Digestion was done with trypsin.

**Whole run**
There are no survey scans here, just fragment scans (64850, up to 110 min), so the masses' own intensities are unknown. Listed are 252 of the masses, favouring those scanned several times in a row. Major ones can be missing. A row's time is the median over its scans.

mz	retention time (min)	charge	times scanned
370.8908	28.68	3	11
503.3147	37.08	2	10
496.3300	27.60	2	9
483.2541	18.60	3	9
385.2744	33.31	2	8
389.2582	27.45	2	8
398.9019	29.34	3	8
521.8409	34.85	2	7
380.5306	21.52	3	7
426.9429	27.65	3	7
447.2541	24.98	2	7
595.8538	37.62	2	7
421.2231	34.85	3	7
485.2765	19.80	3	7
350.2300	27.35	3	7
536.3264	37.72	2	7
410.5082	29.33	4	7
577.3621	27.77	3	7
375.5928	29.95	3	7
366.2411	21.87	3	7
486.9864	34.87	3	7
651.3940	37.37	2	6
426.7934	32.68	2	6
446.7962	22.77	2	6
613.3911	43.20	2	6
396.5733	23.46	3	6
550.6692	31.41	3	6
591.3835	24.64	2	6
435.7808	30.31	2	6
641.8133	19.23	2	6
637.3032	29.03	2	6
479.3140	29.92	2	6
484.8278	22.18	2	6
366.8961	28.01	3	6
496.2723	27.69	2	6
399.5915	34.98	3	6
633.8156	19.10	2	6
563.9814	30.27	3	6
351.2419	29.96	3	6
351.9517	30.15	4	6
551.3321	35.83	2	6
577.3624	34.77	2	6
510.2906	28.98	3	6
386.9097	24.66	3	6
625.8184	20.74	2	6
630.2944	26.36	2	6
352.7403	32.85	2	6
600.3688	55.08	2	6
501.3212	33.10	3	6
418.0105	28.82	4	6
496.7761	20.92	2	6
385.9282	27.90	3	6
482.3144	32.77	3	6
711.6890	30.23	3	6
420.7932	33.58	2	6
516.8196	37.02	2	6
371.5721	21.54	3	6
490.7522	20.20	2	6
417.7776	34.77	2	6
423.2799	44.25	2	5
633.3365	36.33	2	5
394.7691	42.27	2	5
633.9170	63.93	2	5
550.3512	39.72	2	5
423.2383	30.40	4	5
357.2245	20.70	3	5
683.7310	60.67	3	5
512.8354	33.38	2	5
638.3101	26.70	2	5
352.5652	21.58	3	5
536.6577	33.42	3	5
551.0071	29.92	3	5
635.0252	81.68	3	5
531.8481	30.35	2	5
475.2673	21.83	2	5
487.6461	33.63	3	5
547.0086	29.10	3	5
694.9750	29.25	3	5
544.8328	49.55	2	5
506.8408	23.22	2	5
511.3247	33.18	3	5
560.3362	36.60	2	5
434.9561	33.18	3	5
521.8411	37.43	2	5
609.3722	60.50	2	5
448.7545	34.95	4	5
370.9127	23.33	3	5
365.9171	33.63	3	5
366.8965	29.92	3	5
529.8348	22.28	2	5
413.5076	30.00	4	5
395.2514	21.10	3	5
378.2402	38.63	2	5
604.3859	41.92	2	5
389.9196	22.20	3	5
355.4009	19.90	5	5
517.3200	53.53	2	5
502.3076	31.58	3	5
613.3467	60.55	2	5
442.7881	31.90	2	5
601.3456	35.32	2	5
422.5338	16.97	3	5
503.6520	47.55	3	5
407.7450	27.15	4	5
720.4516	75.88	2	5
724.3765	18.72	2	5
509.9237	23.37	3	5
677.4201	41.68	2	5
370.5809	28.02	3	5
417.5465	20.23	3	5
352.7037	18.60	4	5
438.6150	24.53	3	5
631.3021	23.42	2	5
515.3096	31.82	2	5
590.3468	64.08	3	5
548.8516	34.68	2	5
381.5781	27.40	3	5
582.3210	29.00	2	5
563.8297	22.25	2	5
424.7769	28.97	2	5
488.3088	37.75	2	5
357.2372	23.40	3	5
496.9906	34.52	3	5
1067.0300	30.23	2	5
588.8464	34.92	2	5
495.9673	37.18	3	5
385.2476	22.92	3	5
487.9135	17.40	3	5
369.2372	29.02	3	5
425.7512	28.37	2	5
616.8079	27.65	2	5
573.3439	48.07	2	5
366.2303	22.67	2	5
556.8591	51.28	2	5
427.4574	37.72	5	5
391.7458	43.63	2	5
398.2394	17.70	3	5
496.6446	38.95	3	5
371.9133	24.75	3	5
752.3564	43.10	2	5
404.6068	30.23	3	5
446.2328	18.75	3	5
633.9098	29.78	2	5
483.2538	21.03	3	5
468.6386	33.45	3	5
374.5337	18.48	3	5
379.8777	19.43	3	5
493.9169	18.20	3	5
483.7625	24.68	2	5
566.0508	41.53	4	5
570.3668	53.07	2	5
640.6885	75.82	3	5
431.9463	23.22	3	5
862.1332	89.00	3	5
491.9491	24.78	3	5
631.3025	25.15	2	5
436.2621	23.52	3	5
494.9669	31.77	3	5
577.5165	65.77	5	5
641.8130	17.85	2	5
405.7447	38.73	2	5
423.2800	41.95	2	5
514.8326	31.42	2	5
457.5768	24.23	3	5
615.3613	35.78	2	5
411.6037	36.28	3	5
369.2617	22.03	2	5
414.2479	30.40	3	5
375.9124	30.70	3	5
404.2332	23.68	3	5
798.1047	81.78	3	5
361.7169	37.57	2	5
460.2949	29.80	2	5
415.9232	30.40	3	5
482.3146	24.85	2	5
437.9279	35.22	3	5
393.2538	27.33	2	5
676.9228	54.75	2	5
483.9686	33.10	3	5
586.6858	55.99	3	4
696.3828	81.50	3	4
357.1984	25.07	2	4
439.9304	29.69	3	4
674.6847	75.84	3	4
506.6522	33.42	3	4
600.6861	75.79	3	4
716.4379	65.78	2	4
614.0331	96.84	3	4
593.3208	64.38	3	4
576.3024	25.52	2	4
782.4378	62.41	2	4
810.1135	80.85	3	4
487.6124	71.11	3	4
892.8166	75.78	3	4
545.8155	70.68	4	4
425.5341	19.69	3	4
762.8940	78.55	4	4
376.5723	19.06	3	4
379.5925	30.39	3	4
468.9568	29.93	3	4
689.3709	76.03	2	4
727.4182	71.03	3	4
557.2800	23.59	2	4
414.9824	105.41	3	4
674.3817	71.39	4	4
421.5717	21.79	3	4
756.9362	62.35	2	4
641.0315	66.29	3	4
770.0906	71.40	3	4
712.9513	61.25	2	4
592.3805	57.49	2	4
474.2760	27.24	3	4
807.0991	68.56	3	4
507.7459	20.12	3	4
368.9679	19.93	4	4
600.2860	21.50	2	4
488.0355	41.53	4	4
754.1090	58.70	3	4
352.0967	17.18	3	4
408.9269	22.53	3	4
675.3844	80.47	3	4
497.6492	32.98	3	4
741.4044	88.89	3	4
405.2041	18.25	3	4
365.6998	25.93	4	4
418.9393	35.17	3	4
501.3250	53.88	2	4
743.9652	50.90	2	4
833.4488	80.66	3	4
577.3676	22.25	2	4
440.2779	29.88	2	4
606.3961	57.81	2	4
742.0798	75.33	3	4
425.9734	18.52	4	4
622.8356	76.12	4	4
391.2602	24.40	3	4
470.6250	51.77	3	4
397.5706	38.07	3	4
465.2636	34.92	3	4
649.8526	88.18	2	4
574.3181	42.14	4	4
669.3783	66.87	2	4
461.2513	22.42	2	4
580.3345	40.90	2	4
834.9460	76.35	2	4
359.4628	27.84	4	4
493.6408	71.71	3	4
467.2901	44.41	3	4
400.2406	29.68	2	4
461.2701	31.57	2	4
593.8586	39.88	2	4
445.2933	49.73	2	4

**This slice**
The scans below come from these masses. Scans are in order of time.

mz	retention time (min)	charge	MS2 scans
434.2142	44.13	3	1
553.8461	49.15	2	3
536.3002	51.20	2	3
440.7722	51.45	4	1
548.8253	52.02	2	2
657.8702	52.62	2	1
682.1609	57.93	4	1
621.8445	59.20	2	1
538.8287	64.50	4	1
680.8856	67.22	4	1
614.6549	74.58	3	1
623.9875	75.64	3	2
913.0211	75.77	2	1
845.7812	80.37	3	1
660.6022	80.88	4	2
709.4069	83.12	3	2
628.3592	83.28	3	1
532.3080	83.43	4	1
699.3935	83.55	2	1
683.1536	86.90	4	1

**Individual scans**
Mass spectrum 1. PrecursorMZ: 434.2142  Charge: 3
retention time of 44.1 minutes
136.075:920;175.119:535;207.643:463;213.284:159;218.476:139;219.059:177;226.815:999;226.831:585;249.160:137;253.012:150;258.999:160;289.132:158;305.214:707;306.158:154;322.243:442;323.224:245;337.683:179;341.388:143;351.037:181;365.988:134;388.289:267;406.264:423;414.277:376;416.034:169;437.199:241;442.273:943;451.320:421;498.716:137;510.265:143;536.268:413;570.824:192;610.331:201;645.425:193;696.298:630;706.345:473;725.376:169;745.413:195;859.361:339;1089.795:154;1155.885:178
Identified fragments: {"Y immonium": 136.075, "y1": 175.119, "y2-17": 289.132, "intact tag": 305.214, "y2": 306.158, "a1": 414.277, "y3": 437.199, "b1": 442.273, "y4": 536.268, "y5": 696.298, "y6": 859.361}
Candidate: (+304.21)-HYC(+57.02)VMMR
Probability: 99%
Other possibilities: none close

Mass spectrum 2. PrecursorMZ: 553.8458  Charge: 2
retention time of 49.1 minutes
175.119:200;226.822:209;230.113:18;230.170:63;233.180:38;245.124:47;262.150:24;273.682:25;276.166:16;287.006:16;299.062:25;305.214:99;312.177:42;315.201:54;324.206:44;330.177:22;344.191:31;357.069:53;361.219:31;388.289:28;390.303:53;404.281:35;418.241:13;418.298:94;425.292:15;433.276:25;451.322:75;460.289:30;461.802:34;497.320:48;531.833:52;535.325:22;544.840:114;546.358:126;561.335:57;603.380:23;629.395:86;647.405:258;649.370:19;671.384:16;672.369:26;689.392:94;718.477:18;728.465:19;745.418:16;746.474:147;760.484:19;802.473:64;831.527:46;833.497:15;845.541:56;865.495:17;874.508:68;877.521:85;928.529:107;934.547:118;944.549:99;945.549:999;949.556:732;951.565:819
Identified fragments: {"y1": 175.119, "y2-17": 245.124, "y2": 262.150, "intact tag": 305.214, "y3-17": 344.191, "y3": 361.219, "a1": 390.303, "b1": 418.298, "y4": 460.289, "parent-18(2+)": 544.840, "b2": 546.358, "y5": 561.335, "b3-18": 629.395, "b3": 647.405, "y6-18": 671.384, "y6-17": 672.369, "y6": 689.392, "a4": 718.477, "b4-18": 728.465, "b4": 746.474, "b5": 845.541}
Candidate: (+304.21)-IQTVVSR
Probability: 99%
Other possibilities: none close

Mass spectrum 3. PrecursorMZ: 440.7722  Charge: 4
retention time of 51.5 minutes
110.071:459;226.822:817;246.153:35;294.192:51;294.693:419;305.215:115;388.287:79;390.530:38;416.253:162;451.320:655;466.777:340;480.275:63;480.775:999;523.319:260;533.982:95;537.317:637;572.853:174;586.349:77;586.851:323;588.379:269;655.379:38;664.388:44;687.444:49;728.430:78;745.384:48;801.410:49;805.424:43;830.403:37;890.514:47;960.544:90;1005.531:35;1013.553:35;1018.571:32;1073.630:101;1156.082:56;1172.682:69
Identified fragments: {"H immonium": 110.071, "y2(2+)": 294.693, "intact tag": 305.215, "b4(2+)": 416.253, "y1": 451.320, "b5(2+)": 480.775, "b6(2+)": 537.317, "y7(2+)": 586.349, "b7(2+)": 586.851, "y2": 588.379, "b8(2+)": 655.379, "y3": 687.444, "b5": 960.544, "b6": 1073.630}
Candidate: (+304.21)-QRLEEIVHK(+304.21)
Probability: 99%
Other possibilities: none close

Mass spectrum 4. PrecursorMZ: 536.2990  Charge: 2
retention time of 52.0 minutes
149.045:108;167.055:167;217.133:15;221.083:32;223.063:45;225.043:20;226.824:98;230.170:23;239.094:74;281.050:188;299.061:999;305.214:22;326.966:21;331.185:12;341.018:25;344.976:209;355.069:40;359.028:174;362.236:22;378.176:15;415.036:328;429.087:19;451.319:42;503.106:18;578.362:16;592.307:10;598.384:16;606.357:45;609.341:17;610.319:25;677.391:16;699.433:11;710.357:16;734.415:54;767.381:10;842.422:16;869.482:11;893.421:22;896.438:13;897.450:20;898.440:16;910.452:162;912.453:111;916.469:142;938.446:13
Identified fragments: {"intact tag": 305.214, "b1": 362.236, "y3-17": 378.176, "a3": 578.362, "b3": 606.357, "b4": 677.391, "y6": 710.357, "b5": 734.415}
Candidate: (+304.21)-GPFAGYR
Probability: 90%
Other possibilities: none close

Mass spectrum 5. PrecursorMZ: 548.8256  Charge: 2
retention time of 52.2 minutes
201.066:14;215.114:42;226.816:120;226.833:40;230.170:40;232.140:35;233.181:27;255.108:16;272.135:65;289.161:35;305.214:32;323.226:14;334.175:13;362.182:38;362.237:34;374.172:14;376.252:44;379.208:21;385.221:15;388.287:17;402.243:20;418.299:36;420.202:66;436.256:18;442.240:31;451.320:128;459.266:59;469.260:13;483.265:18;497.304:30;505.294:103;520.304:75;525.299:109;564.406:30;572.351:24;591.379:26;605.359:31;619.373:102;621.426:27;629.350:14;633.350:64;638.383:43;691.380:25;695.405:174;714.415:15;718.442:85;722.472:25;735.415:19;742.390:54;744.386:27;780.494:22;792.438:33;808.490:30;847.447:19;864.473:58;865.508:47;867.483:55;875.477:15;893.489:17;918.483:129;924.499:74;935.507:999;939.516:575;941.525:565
Identified fragments: {"y2-17": 215.114, "y2": 232.140, "y3-17": 272.135, "y3": 289.161, "intact tag": 305.214, "b1": 362.237, "y4-17": 385.221, "y4": 402.243, "y5-17": 442.240, "y5": 459.266, "a2": 497.304, "b2": 525.299, "y6": 572.351, "b3": 638.383, "b4": 695.405, "y7": 735.415, "a5": 780.494, "b5": 808.490, "b6": 865.508}
Candidate: (+304.21)-GYIGIGGR
Probability: 99%
Other possibilities: none close

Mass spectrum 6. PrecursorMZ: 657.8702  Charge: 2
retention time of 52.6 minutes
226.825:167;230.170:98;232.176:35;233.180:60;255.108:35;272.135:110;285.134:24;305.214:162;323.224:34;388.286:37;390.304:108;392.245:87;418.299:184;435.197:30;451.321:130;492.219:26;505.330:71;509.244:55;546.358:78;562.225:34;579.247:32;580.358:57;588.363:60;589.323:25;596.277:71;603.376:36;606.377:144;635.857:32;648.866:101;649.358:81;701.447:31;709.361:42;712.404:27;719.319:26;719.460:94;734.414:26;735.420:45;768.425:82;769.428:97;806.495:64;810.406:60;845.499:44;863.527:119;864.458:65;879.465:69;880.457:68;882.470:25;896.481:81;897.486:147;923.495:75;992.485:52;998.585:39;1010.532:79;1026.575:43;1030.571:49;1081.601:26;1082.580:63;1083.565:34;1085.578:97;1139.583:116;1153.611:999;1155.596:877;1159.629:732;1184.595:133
Identified fragments: {"y2-17": 272.135, "intact tag": 305.214, "b1": 392.245, "y3-17": 435.197, "y4-17": 492.219, "b2": 505.330, "y4": 509.244, "y5-17": 579.247, "b3-18": 588.363, "y5": 596.277, "b3": 606.377, "parent-18(2+)": 648.866, "parent-17(2+)": 649.358, "b4-18": 701.447, "y6": 709.361, "b4": 719.460, "b5": 806.495, "y7": 810.406, "b6-18": 845.499, "y8": 923.495, "a7": 998.585, "b7": 1026.575}
Candidate: (+304.21)-SLTISGYNR
Probability: 99%
Other possibilities: none close

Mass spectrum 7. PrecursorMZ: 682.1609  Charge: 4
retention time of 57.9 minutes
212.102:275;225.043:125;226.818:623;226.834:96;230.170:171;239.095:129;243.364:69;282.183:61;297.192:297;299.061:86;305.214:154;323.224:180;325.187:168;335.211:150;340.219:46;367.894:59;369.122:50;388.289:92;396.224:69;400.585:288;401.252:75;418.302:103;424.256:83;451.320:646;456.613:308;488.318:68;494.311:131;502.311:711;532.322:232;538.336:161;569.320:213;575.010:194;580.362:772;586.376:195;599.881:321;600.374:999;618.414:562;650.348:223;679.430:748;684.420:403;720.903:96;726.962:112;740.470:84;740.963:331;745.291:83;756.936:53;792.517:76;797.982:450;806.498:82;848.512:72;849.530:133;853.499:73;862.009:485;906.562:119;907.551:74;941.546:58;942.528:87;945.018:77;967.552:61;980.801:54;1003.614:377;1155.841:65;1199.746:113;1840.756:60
Identified fragments: {"PGG internal": 212.102, "PAL internal": 282.183, "intact tag": 305.214, "PGGI internal": 325.187, "b3(3+)": 335.211, "y3(2+)": 340.219, "PALN internal": 396.224, "b5(3+)": 400.585, "PGGIV internal": 424.256, "y1": 451.320, "b7(3+)": 456.613, "b8(3+)": 494.311, "b3(2+)": 502.311, "b9(3+)": 532.322, "b10(3+)": 575.010, "y2": 580.362, "b5(2+)": 600.374, "y3": 679.430, "b7(2+)": 684.420, "b8(2+)": 740.963, "y4": 792.517, "b9(2+)": 797.982, "y5": 849.530, "b10-17(2+)": 853.499, "b10(2+)": 862.009, "y6": 906.562, "b13(2+)": 967.552, "b3": 1003.614, "b5": 1199.746}
Candidate: (+304.21)-HQ(+0.98)K(+304.21)PVPALNQPGGIVEK(+304.21)
Probability: 45%
Other possibilities: none close

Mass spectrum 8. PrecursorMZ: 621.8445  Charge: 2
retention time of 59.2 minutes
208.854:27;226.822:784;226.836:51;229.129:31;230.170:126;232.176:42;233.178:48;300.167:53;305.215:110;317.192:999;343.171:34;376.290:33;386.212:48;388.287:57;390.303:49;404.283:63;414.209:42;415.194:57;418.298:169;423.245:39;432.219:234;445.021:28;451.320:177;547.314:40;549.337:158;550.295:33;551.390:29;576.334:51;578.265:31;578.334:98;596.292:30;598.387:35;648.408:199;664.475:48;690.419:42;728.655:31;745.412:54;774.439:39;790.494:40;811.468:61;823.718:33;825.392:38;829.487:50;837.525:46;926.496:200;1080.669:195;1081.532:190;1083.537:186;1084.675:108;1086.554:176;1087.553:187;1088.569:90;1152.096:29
Identified fragments: {"y2-17": 229.129, "y3-17": 300.167, "intact tag": 305.215, "y3": 317.192, "a1": 390.303, "y4-18": 414.209, "y4-17": 415.194, "b1": 418.298, "y4": 432.219, "b2": 549.337, "b3": 648.408, "b4": 811.468, "y7": 825.392, "b5": 926.496}
Candidate: (+304.21)-LMVYN(+0.98)AAR
Probability: 99%
Other possibilities: none close

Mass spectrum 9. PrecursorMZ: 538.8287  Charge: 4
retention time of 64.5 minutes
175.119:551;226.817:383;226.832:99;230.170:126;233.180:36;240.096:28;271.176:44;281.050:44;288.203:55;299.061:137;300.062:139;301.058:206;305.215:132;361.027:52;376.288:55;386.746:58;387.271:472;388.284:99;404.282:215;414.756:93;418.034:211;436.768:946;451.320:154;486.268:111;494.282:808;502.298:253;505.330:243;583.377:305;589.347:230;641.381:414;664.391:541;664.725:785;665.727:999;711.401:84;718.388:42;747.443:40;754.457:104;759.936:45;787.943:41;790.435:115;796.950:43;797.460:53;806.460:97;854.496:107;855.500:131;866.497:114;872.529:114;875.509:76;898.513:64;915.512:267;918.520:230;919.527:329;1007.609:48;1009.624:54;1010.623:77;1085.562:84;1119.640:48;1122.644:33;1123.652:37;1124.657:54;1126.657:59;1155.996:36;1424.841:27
Identified fragments: {"y1": 175.119, "y2-17": 271.176, "y2": 288.203, "intact tag": 305.215, "a1": 376.288, "y3": 387.271, "b1": 404.282, "y7(2+)": 436.768, "DTIR internal": 486.268, "y8(2+)": 494.282, "y4": 502.298, "b2": 505.330, "b5(2+)": 583.377, "b10(3+)": 589.347, "y6-17": 754.457, "y7-17": 855.500, "y12-17(2+)": 866.497, "y7": 872.529, "y9-17": 1085.562}
Candidate: (+304.21)-VTIK(+304.21)DDTIRDVIR
Probability: 99%
Other possibilities: none close

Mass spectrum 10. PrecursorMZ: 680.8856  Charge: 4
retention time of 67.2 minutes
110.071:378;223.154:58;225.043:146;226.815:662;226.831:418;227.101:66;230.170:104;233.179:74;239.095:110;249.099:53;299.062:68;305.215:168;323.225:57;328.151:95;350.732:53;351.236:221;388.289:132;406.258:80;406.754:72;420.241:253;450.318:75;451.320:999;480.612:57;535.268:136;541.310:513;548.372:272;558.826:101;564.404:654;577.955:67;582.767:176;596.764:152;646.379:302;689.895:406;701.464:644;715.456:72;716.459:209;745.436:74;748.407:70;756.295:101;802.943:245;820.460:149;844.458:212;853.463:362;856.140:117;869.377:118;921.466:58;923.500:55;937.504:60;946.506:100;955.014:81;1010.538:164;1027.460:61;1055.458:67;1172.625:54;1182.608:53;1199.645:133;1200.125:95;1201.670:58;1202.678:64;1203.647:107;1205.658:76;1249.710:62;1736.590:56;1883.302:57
Identified fragments: {"H immonium": 110.071, "PE internal": 227.101, "intact tag": 305.215, "PET internal": 328.151, "y3(2+)": 351.236, "y4-17(2+)": 406.754, "b1": 420.241, "y1": 451.320, "b2": 535.268, "b4(2+)": 541.310, "y6(2+)": 558.826, "y2": 564.404, "b6(2+)": 646.379, "b7(2+)": 689.895, "y3": 701.464, "b9(2+)": 802.943, "y11(2+)": 820.460, "b10-18(2+)": 844.458, "b10(2+)": 853.463, "b11-18(2+)": 937.504, "b11(2+)": 946.506, "b12(2+)": 1010.538}
Candidate: (+304.21)-N(+0.98)DNK(+304.21)PLSPETWQHLK(+304.21)
Probability: 99%
Other possibilities: none close

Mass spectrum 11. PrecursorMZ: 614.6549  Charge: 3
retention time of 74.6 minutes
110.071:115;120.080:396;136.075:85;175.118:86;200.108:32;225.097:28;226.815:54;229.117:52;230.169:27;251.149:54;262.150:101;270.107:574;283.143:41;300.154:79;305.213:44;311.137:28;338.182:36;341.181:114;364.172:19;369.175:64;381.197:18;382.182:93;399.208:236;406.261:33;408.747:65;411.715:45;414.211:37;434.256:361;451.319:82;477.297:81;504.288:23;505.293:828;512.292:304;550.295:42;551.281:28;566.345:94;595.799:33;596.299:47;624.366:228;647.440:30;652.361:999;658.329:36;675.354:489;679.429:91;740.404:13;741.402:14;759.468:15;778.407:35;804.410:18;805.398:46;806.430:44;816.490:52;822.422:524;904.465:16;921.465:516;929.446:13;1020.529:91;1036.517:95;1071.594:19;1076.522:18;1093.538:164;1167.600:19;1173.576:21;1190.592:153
Identified fragments: {"H immonium": 110.071, "F immonium": 120.080, "Y immonium": 136.075, "y1": 175.118, "y3(2+)": 200.108, "HS internal": 225.097, "LH internal": 251.149, "y2": 262.150, "PGD internal": 270.107, "FY-28 internal": 283.143, "intact tag": 305.213, "FY internal": 311.137, "y5(2+)": 338.182, "PGDV internal": 369.175, "y3-18": 381.197, "y3-17": 382.182, "y3": 399.208, "a1": 406.261, "y6(2+)": 411.715, "YLH internal": 414.211, "b1": 434.256, "a2": 477.297, "b2": 505.293, "y4": 512.292, "y10(2+)": 595.799, "y10(2+) isotope": 596.299, "a3": 624.366, "b3": 652.361, "y5-17": 658.329, "y5": 675.354, "y6-18": 804.410, "y6-17": 805.398, "b5": 806.430, "y6": 822.422, "y7-17": 904.465, "b6": 921.465, "b7": 1020.529, "y8": 1036.517, "y9-17": 1076.522, "y9": 1093.538, "b8": 1167.600, "y10": 1190.592}
Candidate: (+304.21)-EAFPGDVFYLHSR
Probability: 99%
Other possibilities: none close

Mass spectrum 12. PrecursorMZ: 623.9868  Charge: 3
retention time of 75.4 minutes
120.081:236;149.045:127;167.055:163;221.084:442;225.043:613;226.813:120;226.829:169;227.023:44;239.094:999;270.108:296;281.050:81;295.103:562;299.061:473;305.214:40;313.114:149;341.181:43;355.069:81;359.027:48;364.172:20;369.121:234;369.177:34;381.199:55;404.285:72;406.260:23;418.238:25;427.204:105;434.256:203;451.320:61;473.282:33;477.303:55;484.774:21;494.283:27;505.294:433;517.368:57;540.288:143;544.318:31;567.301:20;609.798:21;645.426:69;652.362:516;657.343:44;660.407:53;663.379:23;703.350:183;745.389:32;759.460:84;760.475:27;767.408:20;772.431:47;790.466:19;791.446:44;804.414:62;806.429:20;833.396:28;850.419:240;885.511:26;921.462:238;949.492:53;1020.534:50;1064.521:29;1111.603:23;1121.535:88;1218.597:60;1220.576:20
Relative to scan 11, this peptide measures about 28.00 Da heavier. Shared peaks include that scan's b1, b2, b3, b5, b6 and b7. Shifted by that mass: scan 11's y3 to 427.204, y4 to 540.288, y5 to 703.350, y6 to 850.419, y8 to 1064.521.
Identified fragments: {"F immonium": 120.081, "PGD internal": 270.108, "intact tag": 305.214, "PGDV internal": 369.177, "a1": 406.260, "y3": 427.204, "b1": 434.256, "a2": 477.303, "b2": 505.294, "y4": 540.288, "y10(2+)": 609.798, "b3": 652.362, "y5": 703.350, "b5": 806.429, "y6-17": 833.396, "y6": 850.419, "b6": 921.462, "y7": 949.492, "b7": 1020.534, "y8": 1064.521, "y9": 1121.535, "y10": 1218.597}
Candidate: (+304.21)-EAFPGDVFYLHS(+27.99)R
Probability: 85%
Other possibilities: none close

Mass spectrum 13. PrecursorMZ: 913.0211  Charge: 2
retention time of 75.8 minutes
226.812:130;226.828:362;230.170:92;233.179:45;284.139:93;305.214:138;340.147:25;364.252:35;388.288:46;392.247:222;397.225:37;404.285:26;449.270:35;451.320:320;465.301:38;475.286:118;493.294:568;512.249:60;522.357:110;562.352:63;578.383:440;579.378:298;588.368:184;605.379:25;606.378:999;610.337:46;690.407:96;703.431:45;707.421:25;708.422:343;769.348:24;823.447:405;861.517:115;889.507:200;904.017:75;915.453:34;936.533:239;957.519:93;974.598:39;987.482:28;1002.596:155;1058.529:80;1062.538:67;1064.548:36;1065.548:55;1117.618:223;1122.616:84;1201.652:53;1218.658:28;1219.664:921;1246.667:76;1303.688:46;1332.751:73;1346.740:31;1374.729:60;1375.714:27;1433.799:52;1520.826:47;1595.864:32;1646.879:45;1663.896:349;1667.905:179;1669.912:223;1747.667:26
Identified fragments: {"PW internal": 284.139, "intact tag": 305.214, "a1": 364.252, "b1": 392.247, "LPW internal": 397.225, "y1": 451.320, "a2": 465.301, "b2-18": 475.286, "b2": 493.294, "PWID internal": 512.249, "y2": 522.357, "y3-17": 562.352, "a3": 578.383, "y3": 579.378, "b3-18": 588.368, "b3": 606.378, "y8(2+)": 610.337, "y4-18": 690.407, "b4": 703.431, "y4": 708.422, "y5": 823.447, "a5": 861.517, "b5": 889.507, "parent-18(2+)": 904.017, "y6": 936.533, "a6": 974.598, "b6": 1002.596, "b7": 1117.618, "y7": 1122.616, "y8-18": 1201.652, "y8": 1219.664, "b8": 1246.667, "b9": 1303.688, "y9": 1332.751, "b10": 1374.729, "y10": 1433.799}
Candidate: (+304.21)-STLPWIDEGAK(+304.21)
Probability: 99%
Other possibilities: none close

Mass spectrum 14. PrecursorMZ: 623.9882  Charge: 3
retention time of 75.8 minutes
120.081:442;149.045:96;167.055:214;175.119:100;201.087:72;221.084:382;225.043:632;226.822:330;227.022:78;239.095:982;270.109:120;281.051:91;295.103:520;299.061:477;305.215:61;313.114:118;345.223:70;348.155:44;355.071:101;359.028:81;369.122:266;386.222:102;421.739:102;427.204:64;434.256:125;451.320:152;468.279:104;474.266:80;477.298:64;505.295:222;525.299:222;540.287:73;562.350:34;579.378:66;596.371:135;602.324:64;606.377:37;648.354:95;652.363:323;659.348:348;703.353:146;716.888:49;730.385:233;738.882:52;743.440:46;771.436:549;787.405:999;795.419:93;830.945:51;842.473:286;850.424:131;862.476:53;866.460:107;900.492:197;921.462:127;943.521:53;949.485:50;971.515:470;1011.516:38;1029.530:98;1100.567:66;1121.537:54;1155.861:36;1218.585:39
Same precursor as scan 12 and at about the same time. The peaks in common include scan 12's b6, y3, y4, y5, y6, y7, y9 and y10.
Identified fragments: {"F immonium": 120.081, "y1": 175.119, "intact tag": 305.215, "y3": 427.204, "b1": 434.256, "a2": 477.298, "b2": 505.295, "y4": 540.287, "b3": 652.363, "y5": 703.353, "y6": 850.424, "b6": 921.462, "y7": 949.485, "y9": 1121.537, "y10": 1218.585}
Candidate: (+304.21)-EAFPGDVFYLHS(+27.99)R
Probability: 90%
Other possibilities: none close

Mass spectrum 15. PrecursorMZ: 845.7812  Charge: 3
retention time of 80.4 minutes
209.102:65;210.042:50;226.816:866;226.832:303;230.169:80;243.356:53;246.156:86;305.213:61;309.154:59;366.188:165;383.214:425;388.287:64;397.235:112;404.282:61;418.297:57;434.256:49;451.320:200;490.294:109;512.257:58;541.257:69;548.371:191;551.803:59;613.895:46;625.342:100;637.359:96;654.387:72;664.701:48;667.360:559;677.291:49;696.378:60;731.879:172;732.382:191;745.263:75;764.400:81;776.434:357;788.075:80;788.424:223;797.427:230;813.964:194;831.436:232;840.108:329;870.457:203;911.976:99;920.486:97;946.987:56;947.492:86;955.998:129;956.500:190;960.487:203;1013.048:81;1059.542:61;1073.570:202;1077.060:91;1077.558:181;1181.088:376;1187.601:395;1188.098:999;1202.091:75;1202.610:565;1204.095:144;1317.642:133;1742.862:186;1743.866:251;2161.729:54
Identified fragments: {"HA internal": 209.102, "y2": 246.156, "intact tag": 305.213, "y3-17": 366.188, "y3": 383.214, "b4(2+)": 397.235, "b2": 490.294, "y4": 512.257, "PQTVD internal": 541.257, "b7-17(2+)": 551.803, "y5": 625.342, "b3": 637.359, "b9(2+)": 667.360, "y6": 696.378, "b10(2+)": 731.879, "b10(2+) isotope": 732.382, "b4-17": 776.434, "b11(2+)": 788.424, "y7": 797.427, "parent-17(3+)": 840.108, "b13(2+)": 920.486, "b14-18(2+)": 946.987, "b14-17(2+)": 947.492, "b14(2+)": 955.998, "b14(2+) isotope": 956.500, "y8": 960.487, "y9": 1073.570, "b16(2+)": 1077.060, "b16(2+) isotope": 1077.558, "y10": 1202.610, "y11": 1317.642, "y15": 1742.862, "y15 isotope": 1743.866}
Candidate: (+304.21)-NAFRPQTVDELYTALEHAR
Probability: 99%
Other possibilities: none close

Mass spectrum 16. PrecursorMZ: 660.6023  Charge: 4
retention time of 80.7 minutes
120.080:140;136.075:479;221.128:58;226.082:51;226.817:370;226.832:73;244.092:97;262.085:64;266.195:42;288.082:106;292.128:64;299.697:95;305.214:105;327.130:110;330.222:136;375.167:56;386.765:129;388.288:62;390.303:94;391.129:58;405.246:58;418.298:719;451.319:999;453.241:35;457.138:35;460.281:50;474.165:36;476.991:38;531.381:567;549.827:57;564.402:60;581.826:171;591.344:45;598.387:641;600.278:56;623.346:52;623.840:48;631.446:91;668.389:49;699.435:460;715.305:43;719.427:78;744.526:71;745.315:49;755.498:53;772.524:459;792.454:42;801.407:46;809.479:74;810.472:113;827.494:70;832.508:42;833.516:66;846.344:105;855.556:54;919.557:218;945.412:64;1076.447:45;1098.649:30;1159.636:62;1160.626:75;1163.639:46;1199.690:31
Identified fragments: {"F immonium": 120.080, "Y immonium": 136.075, "NE-18 internal": 226.082, "NE internal": 244.092, "M(+15.99)N internal": 262.085, "DGD internal": 288.082, "YQ internal": 292.128, "y2(2+)": 299.697, "intact tag": 305.214, "LM(+15.99)N internal": 375.167, "a1": 390.303, "M(+15.99)NE internal": 391.129, "y4-18(2+)": 405.246, "b1": 418.298, "y1": 451.319, "b2": 531.381, "y2": 598.387, "a3": 631.446, "y3": 699.435, "a4": 744.526, "b4-17": 755.498, "b4": 772.524, "y4-18": 809.479, "y4-17": 810.472, "y4": 827.494, "b5-64": 855.556, "b5": 919.557, "b7-64": 1098.649, "b8-64": 1199.690}
Candidate: (+304.21)-LIQLM(+15.99)NETVDGDYQTFK(+304.21)
Probability: 99%
Other possibilities: none close

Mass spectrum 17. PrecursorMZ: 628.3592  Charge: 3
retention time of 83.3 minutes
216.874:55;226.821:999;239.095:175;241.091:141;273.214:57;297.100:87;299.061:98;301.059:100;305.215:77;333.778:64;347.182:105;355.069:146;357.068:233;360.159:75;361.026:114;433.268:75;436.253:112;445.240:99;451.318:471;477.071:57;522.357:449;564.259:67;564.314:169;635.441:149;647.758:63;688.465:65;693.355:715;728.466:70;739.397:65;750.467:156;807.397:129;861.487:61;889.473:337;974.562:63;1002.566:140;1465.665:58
Identified fragments: {"intact tag": 305.215, "LMD internal": 360.159, "b1": 436.253, "y1": 451.318, "y2": 522.357, "b2": 564.314, "y3": 635.441, "b3": 693.355, "y4": 750.467, "a5": 861.487, "b5": 889.473, "a6": 974.562, "b6": 1002.566}
Candidate: (+304.21)-MQEPVLMDLAK(+304.21)
Probability: 99%
Other possibilities: none close

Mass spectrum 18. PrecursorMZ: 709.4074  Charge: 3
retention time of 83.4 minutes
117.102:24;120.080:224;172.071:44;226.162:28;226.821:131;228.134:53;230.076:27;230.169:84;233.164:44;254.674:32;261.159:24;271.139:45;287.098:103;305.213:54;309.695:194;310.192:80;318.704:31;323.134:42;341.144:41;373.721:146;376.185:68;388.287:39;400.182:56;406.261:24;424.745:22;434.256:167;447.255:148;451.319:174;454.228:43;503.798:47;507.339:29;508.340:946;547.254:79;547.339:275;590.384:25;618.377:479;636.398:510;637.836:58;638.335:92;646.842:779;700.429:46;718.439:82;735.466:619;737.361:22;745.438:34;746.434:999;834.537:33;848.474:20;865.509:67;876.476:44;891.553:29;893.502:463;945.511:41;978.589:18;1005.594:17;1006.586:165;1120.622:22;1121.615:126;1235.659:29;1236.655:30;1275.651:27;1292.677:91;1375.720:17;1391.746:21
Identified fragments: {"F immonium": 120.080, "NG internal": 172.071, "y1(2+)": 226.162, "VQ internal": 228.134, "DN internal": 230.076, "FL-28 internal": 233.164, "y2(2+)": 254.674, "FL internal": 261.159, "NGV internal": 271.139, "DNG internal": 287.098, "intact tag": 305.213, "y3-17(2+)": 310.192, "y3(2+)": 318.704, "FLD internal": 376.185, "LDNG internal": 400.182, "a1": 406.261, "b1": 434.256, "y1": 451.319, "y2": 508.340, "b2": 547.339, "a3": 590.384, "b3": 618.377, "y3": 636.398, "y4-17": 718.439, "y4": 735.466, "b4": 746.434, "y5": 834.537, "a5": 865.509, "b5-17": 876.476, "y6": 891.553, "b5": 893.502, "a6": 978.589, "y7": 1005.594, "b6": 1006.586, "y8": 1120.622, "b7": 1121.615, "b8": 1235.659, "b8 isotope": 1236.655, "b9-17": 1275.651, "b9": 1292.677, "b10": 1391.746}
Candidate: (+304.21)-ELAQFLDNGVVQGK(+304.21)
Probability: 99%
Other possibilities: none close

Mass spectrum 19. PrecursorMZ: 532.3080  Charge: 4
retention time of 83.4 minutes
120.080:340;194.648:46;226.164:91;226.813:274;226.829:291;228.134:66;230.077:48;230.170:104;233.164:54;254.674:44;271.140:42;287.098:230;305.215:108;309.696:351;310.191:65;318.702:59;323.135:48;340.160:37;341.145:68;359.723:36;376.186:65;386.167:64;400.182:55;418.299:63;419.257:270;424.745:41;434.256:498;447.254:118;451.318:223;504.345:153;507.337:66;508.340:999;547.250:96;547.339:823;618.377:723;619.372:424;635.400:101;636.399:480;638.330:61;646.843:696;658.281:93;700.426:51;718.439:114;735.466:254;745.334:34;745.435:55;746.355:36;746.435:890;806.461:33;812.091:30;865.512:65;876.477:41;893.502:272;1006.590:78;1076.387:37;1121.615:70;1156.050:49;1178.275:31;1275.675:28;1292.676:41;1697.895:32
Same neutral mass as scan 18, in a different charge state and at about the same time. Recurring here: that scan's b9, y1, y1(2+), y2, y2(2+), y3, y3(2+) and y4.
Identified fragments: {"F immonium": 120.080, "y1(2+)": 226.164, "VQ internal": 228.134, "DN internal": 230.077, "y2(2+)": 254.674, "NGV internal": 271.140, "DNG internal": 287.098, "intact tag": 305.215, "y3-17(2+)": 310.191, "y3(2+)": 318.702, "y4-17(2+)": 359.723, "FLD internal": 376.186, "DNGV internal": 386.167, "LDNG internal": 400.182, "b1": 434.256, "y1": 451.318, "y2": 508.340, "b2": 547.339, "b3": 618.377, "y3-17": 619.372, "y3": 636.399, "y4-17": 718.439, "y4": 735.466, "b4": 746.435, "a5": 865.512, "b5-17": 876.477, "b5": 893.502, "b6": 1006.590, "b7": 1121.615, "b9": 1292.676}
Candidate: (+304.21)-ELAQFLDNGVVQGK(+304.21)
Probability: 99%
Other possibilities: none close

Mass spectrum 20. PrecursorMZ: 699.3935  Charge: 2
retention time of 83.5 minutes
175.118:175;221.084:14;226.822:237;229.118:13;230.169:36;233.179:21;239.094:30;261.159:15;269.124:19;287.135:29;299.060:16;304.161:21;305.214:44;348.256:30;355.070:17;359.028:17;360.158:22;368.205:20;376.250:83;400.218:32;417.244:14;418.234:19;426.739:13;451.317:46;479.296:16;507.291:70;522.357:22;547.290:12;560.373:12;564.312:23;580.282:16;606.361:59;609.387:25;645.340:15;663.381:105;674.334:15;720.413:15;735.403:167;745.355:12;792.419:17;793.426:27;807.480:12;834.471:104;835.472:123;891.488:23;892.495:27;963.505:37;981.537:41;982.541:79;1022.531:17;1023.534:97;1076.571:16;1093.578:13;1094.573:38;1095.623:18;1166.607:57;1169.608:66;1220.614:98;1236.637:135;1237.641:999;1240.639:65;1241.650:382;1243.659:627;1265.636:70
Identified fragments: {"y1": 175.118, "y2-17": 287.135, "y2": 304.161, "intact tag": 305.214, "a1": 348.256, "MVE internal": 360.158, "b1": 376.250, "y3-17": 400.218, "y3": 417.244, "a2": 479.296, "b2": 507.291, "y4-17": 547.290, "y4": 564.312, "b3": 606.361, "y5": 663.381, "b4": 735.403, "y6": 792.419, "b5": 834.471, "y7": 891.488, "b6": 981.537, "y8": 1022.531}
Candidate: (+304.21)-AMVEVFLER
Probability: 99%
Other possibilities: none close

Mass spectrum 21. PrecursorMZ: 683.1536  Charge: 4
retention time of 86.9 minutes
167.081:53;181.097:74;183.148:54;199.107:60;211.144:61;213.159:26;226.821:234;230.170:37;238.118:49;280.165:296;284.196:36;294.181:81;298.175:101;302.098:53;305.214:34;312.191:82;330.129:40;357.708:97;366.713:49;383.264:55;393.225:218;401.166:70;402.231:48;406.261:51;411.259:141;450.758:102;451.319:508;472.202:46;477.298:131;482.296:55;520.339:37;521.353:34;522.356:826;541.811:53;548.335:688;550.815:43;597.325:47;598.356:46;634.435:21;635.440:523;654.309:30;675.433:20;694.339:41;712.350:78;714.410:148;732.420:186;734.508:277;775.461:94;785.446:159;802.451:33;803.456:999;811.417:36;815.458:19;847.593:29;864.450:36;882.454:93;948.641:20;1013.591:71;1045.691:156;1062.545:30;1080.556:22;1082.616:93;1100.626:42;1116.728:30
Identified fragments: {"PT-18 internal": 181.097, "PL-28 internal": 183.148, "PT internal": 199.107, "PL internal": 211.144, "IV internal": 213.159, "PLS-18 internal": 280.165, "VIA internal": 284.196, "PTI-18 internal": 294.181, "PLS internal": 298.175, "ADD internal": 302.098, "intact tag": 305.214, "PTI internal": 312.191, "DDV internal": 330.129, "ADDV internal": 401.166, "b1": 406.261, "PLSI internal": 411.259, "y1": 451.319, "b2": 477.298, "PLSIA internal": 482.296, "a3": 520.339, "y2": 522.356, "b3": 548.335, "PLSIAD internal": 597.325, "y3": 635.440, "b5-18": 714.410, "b5": 732.420, "y4": 734.508, "a6": 775.461, "b6-18": 785.446, "b6": 803.456, "y5": 847.593, "y6": 948.641, "b8": 1013.591, "y7": 1045.691, "b9-18": 1082.616, "b9": 1100.626, "y8": 1116.728}
Candidate: (+304.21)-TAAPSAPLSIADDVAPTIVIAK(+304.21)
Probability: 99%
Other possibilities: none close

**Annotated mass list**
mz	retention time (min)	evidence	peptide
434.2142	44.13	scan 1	(+304.21)-HYC(+57.02)VMMR
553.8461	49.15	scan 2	(+304.21)-IQTVVSR
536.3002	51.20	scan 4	(+304.21)-GPFAGYR
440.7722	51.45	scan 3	(+304.21)-QRLEEIVHK(+304.21)
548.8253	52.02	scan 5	(+304.21)-GYIGIGGR
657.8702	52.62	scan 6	(+304.21)-SLTISGYNR
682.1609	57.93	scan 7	(+304.21)-HQ(+0.98)K(+304.21)PVPALNQPGGIVEK(+304.21) (only a guess)
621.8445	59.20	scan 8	(+304.21)-LMVYN(+0.98)AAR
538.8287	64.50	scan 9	(+304.21)-VTIK(+304.21)DDTIRDVIR
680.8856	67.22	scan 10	(+304.21)-N(+0.98)DNK(+304.21)PLSPETWQHLK(+304.21)
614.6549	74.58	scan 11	(+304.21)-EAFPGDVFYLHSR
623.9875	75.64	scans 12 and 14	(+304.21)-EAFPGDVFYLHS(+27.99)R
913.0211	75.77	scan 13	(+304.21)-STLPWIDEGAK(+304.21)
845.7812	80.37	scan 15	(+304.21)-NAFRPQTVDELYTALEHAR
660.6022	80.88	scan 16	(+304.21)-LIQLM(+15.99)NETVDGDYQTFK(+304.21)
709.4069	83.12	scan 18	(+304.21)-ELAQFLDNGVVQGK(+304.21)
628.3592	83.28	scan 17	(+304.21)-MQEPVLMDLAK(+304.21)
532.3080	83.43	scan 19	(+304.21)-ELAQFLDNGVVQGK(+304.21)
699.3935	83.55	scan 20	(+304.21)-AMVEVFLER
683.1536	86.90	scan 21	(+304.21)-TAAPSAPLSIADDVAPTIVIAK(+304.21)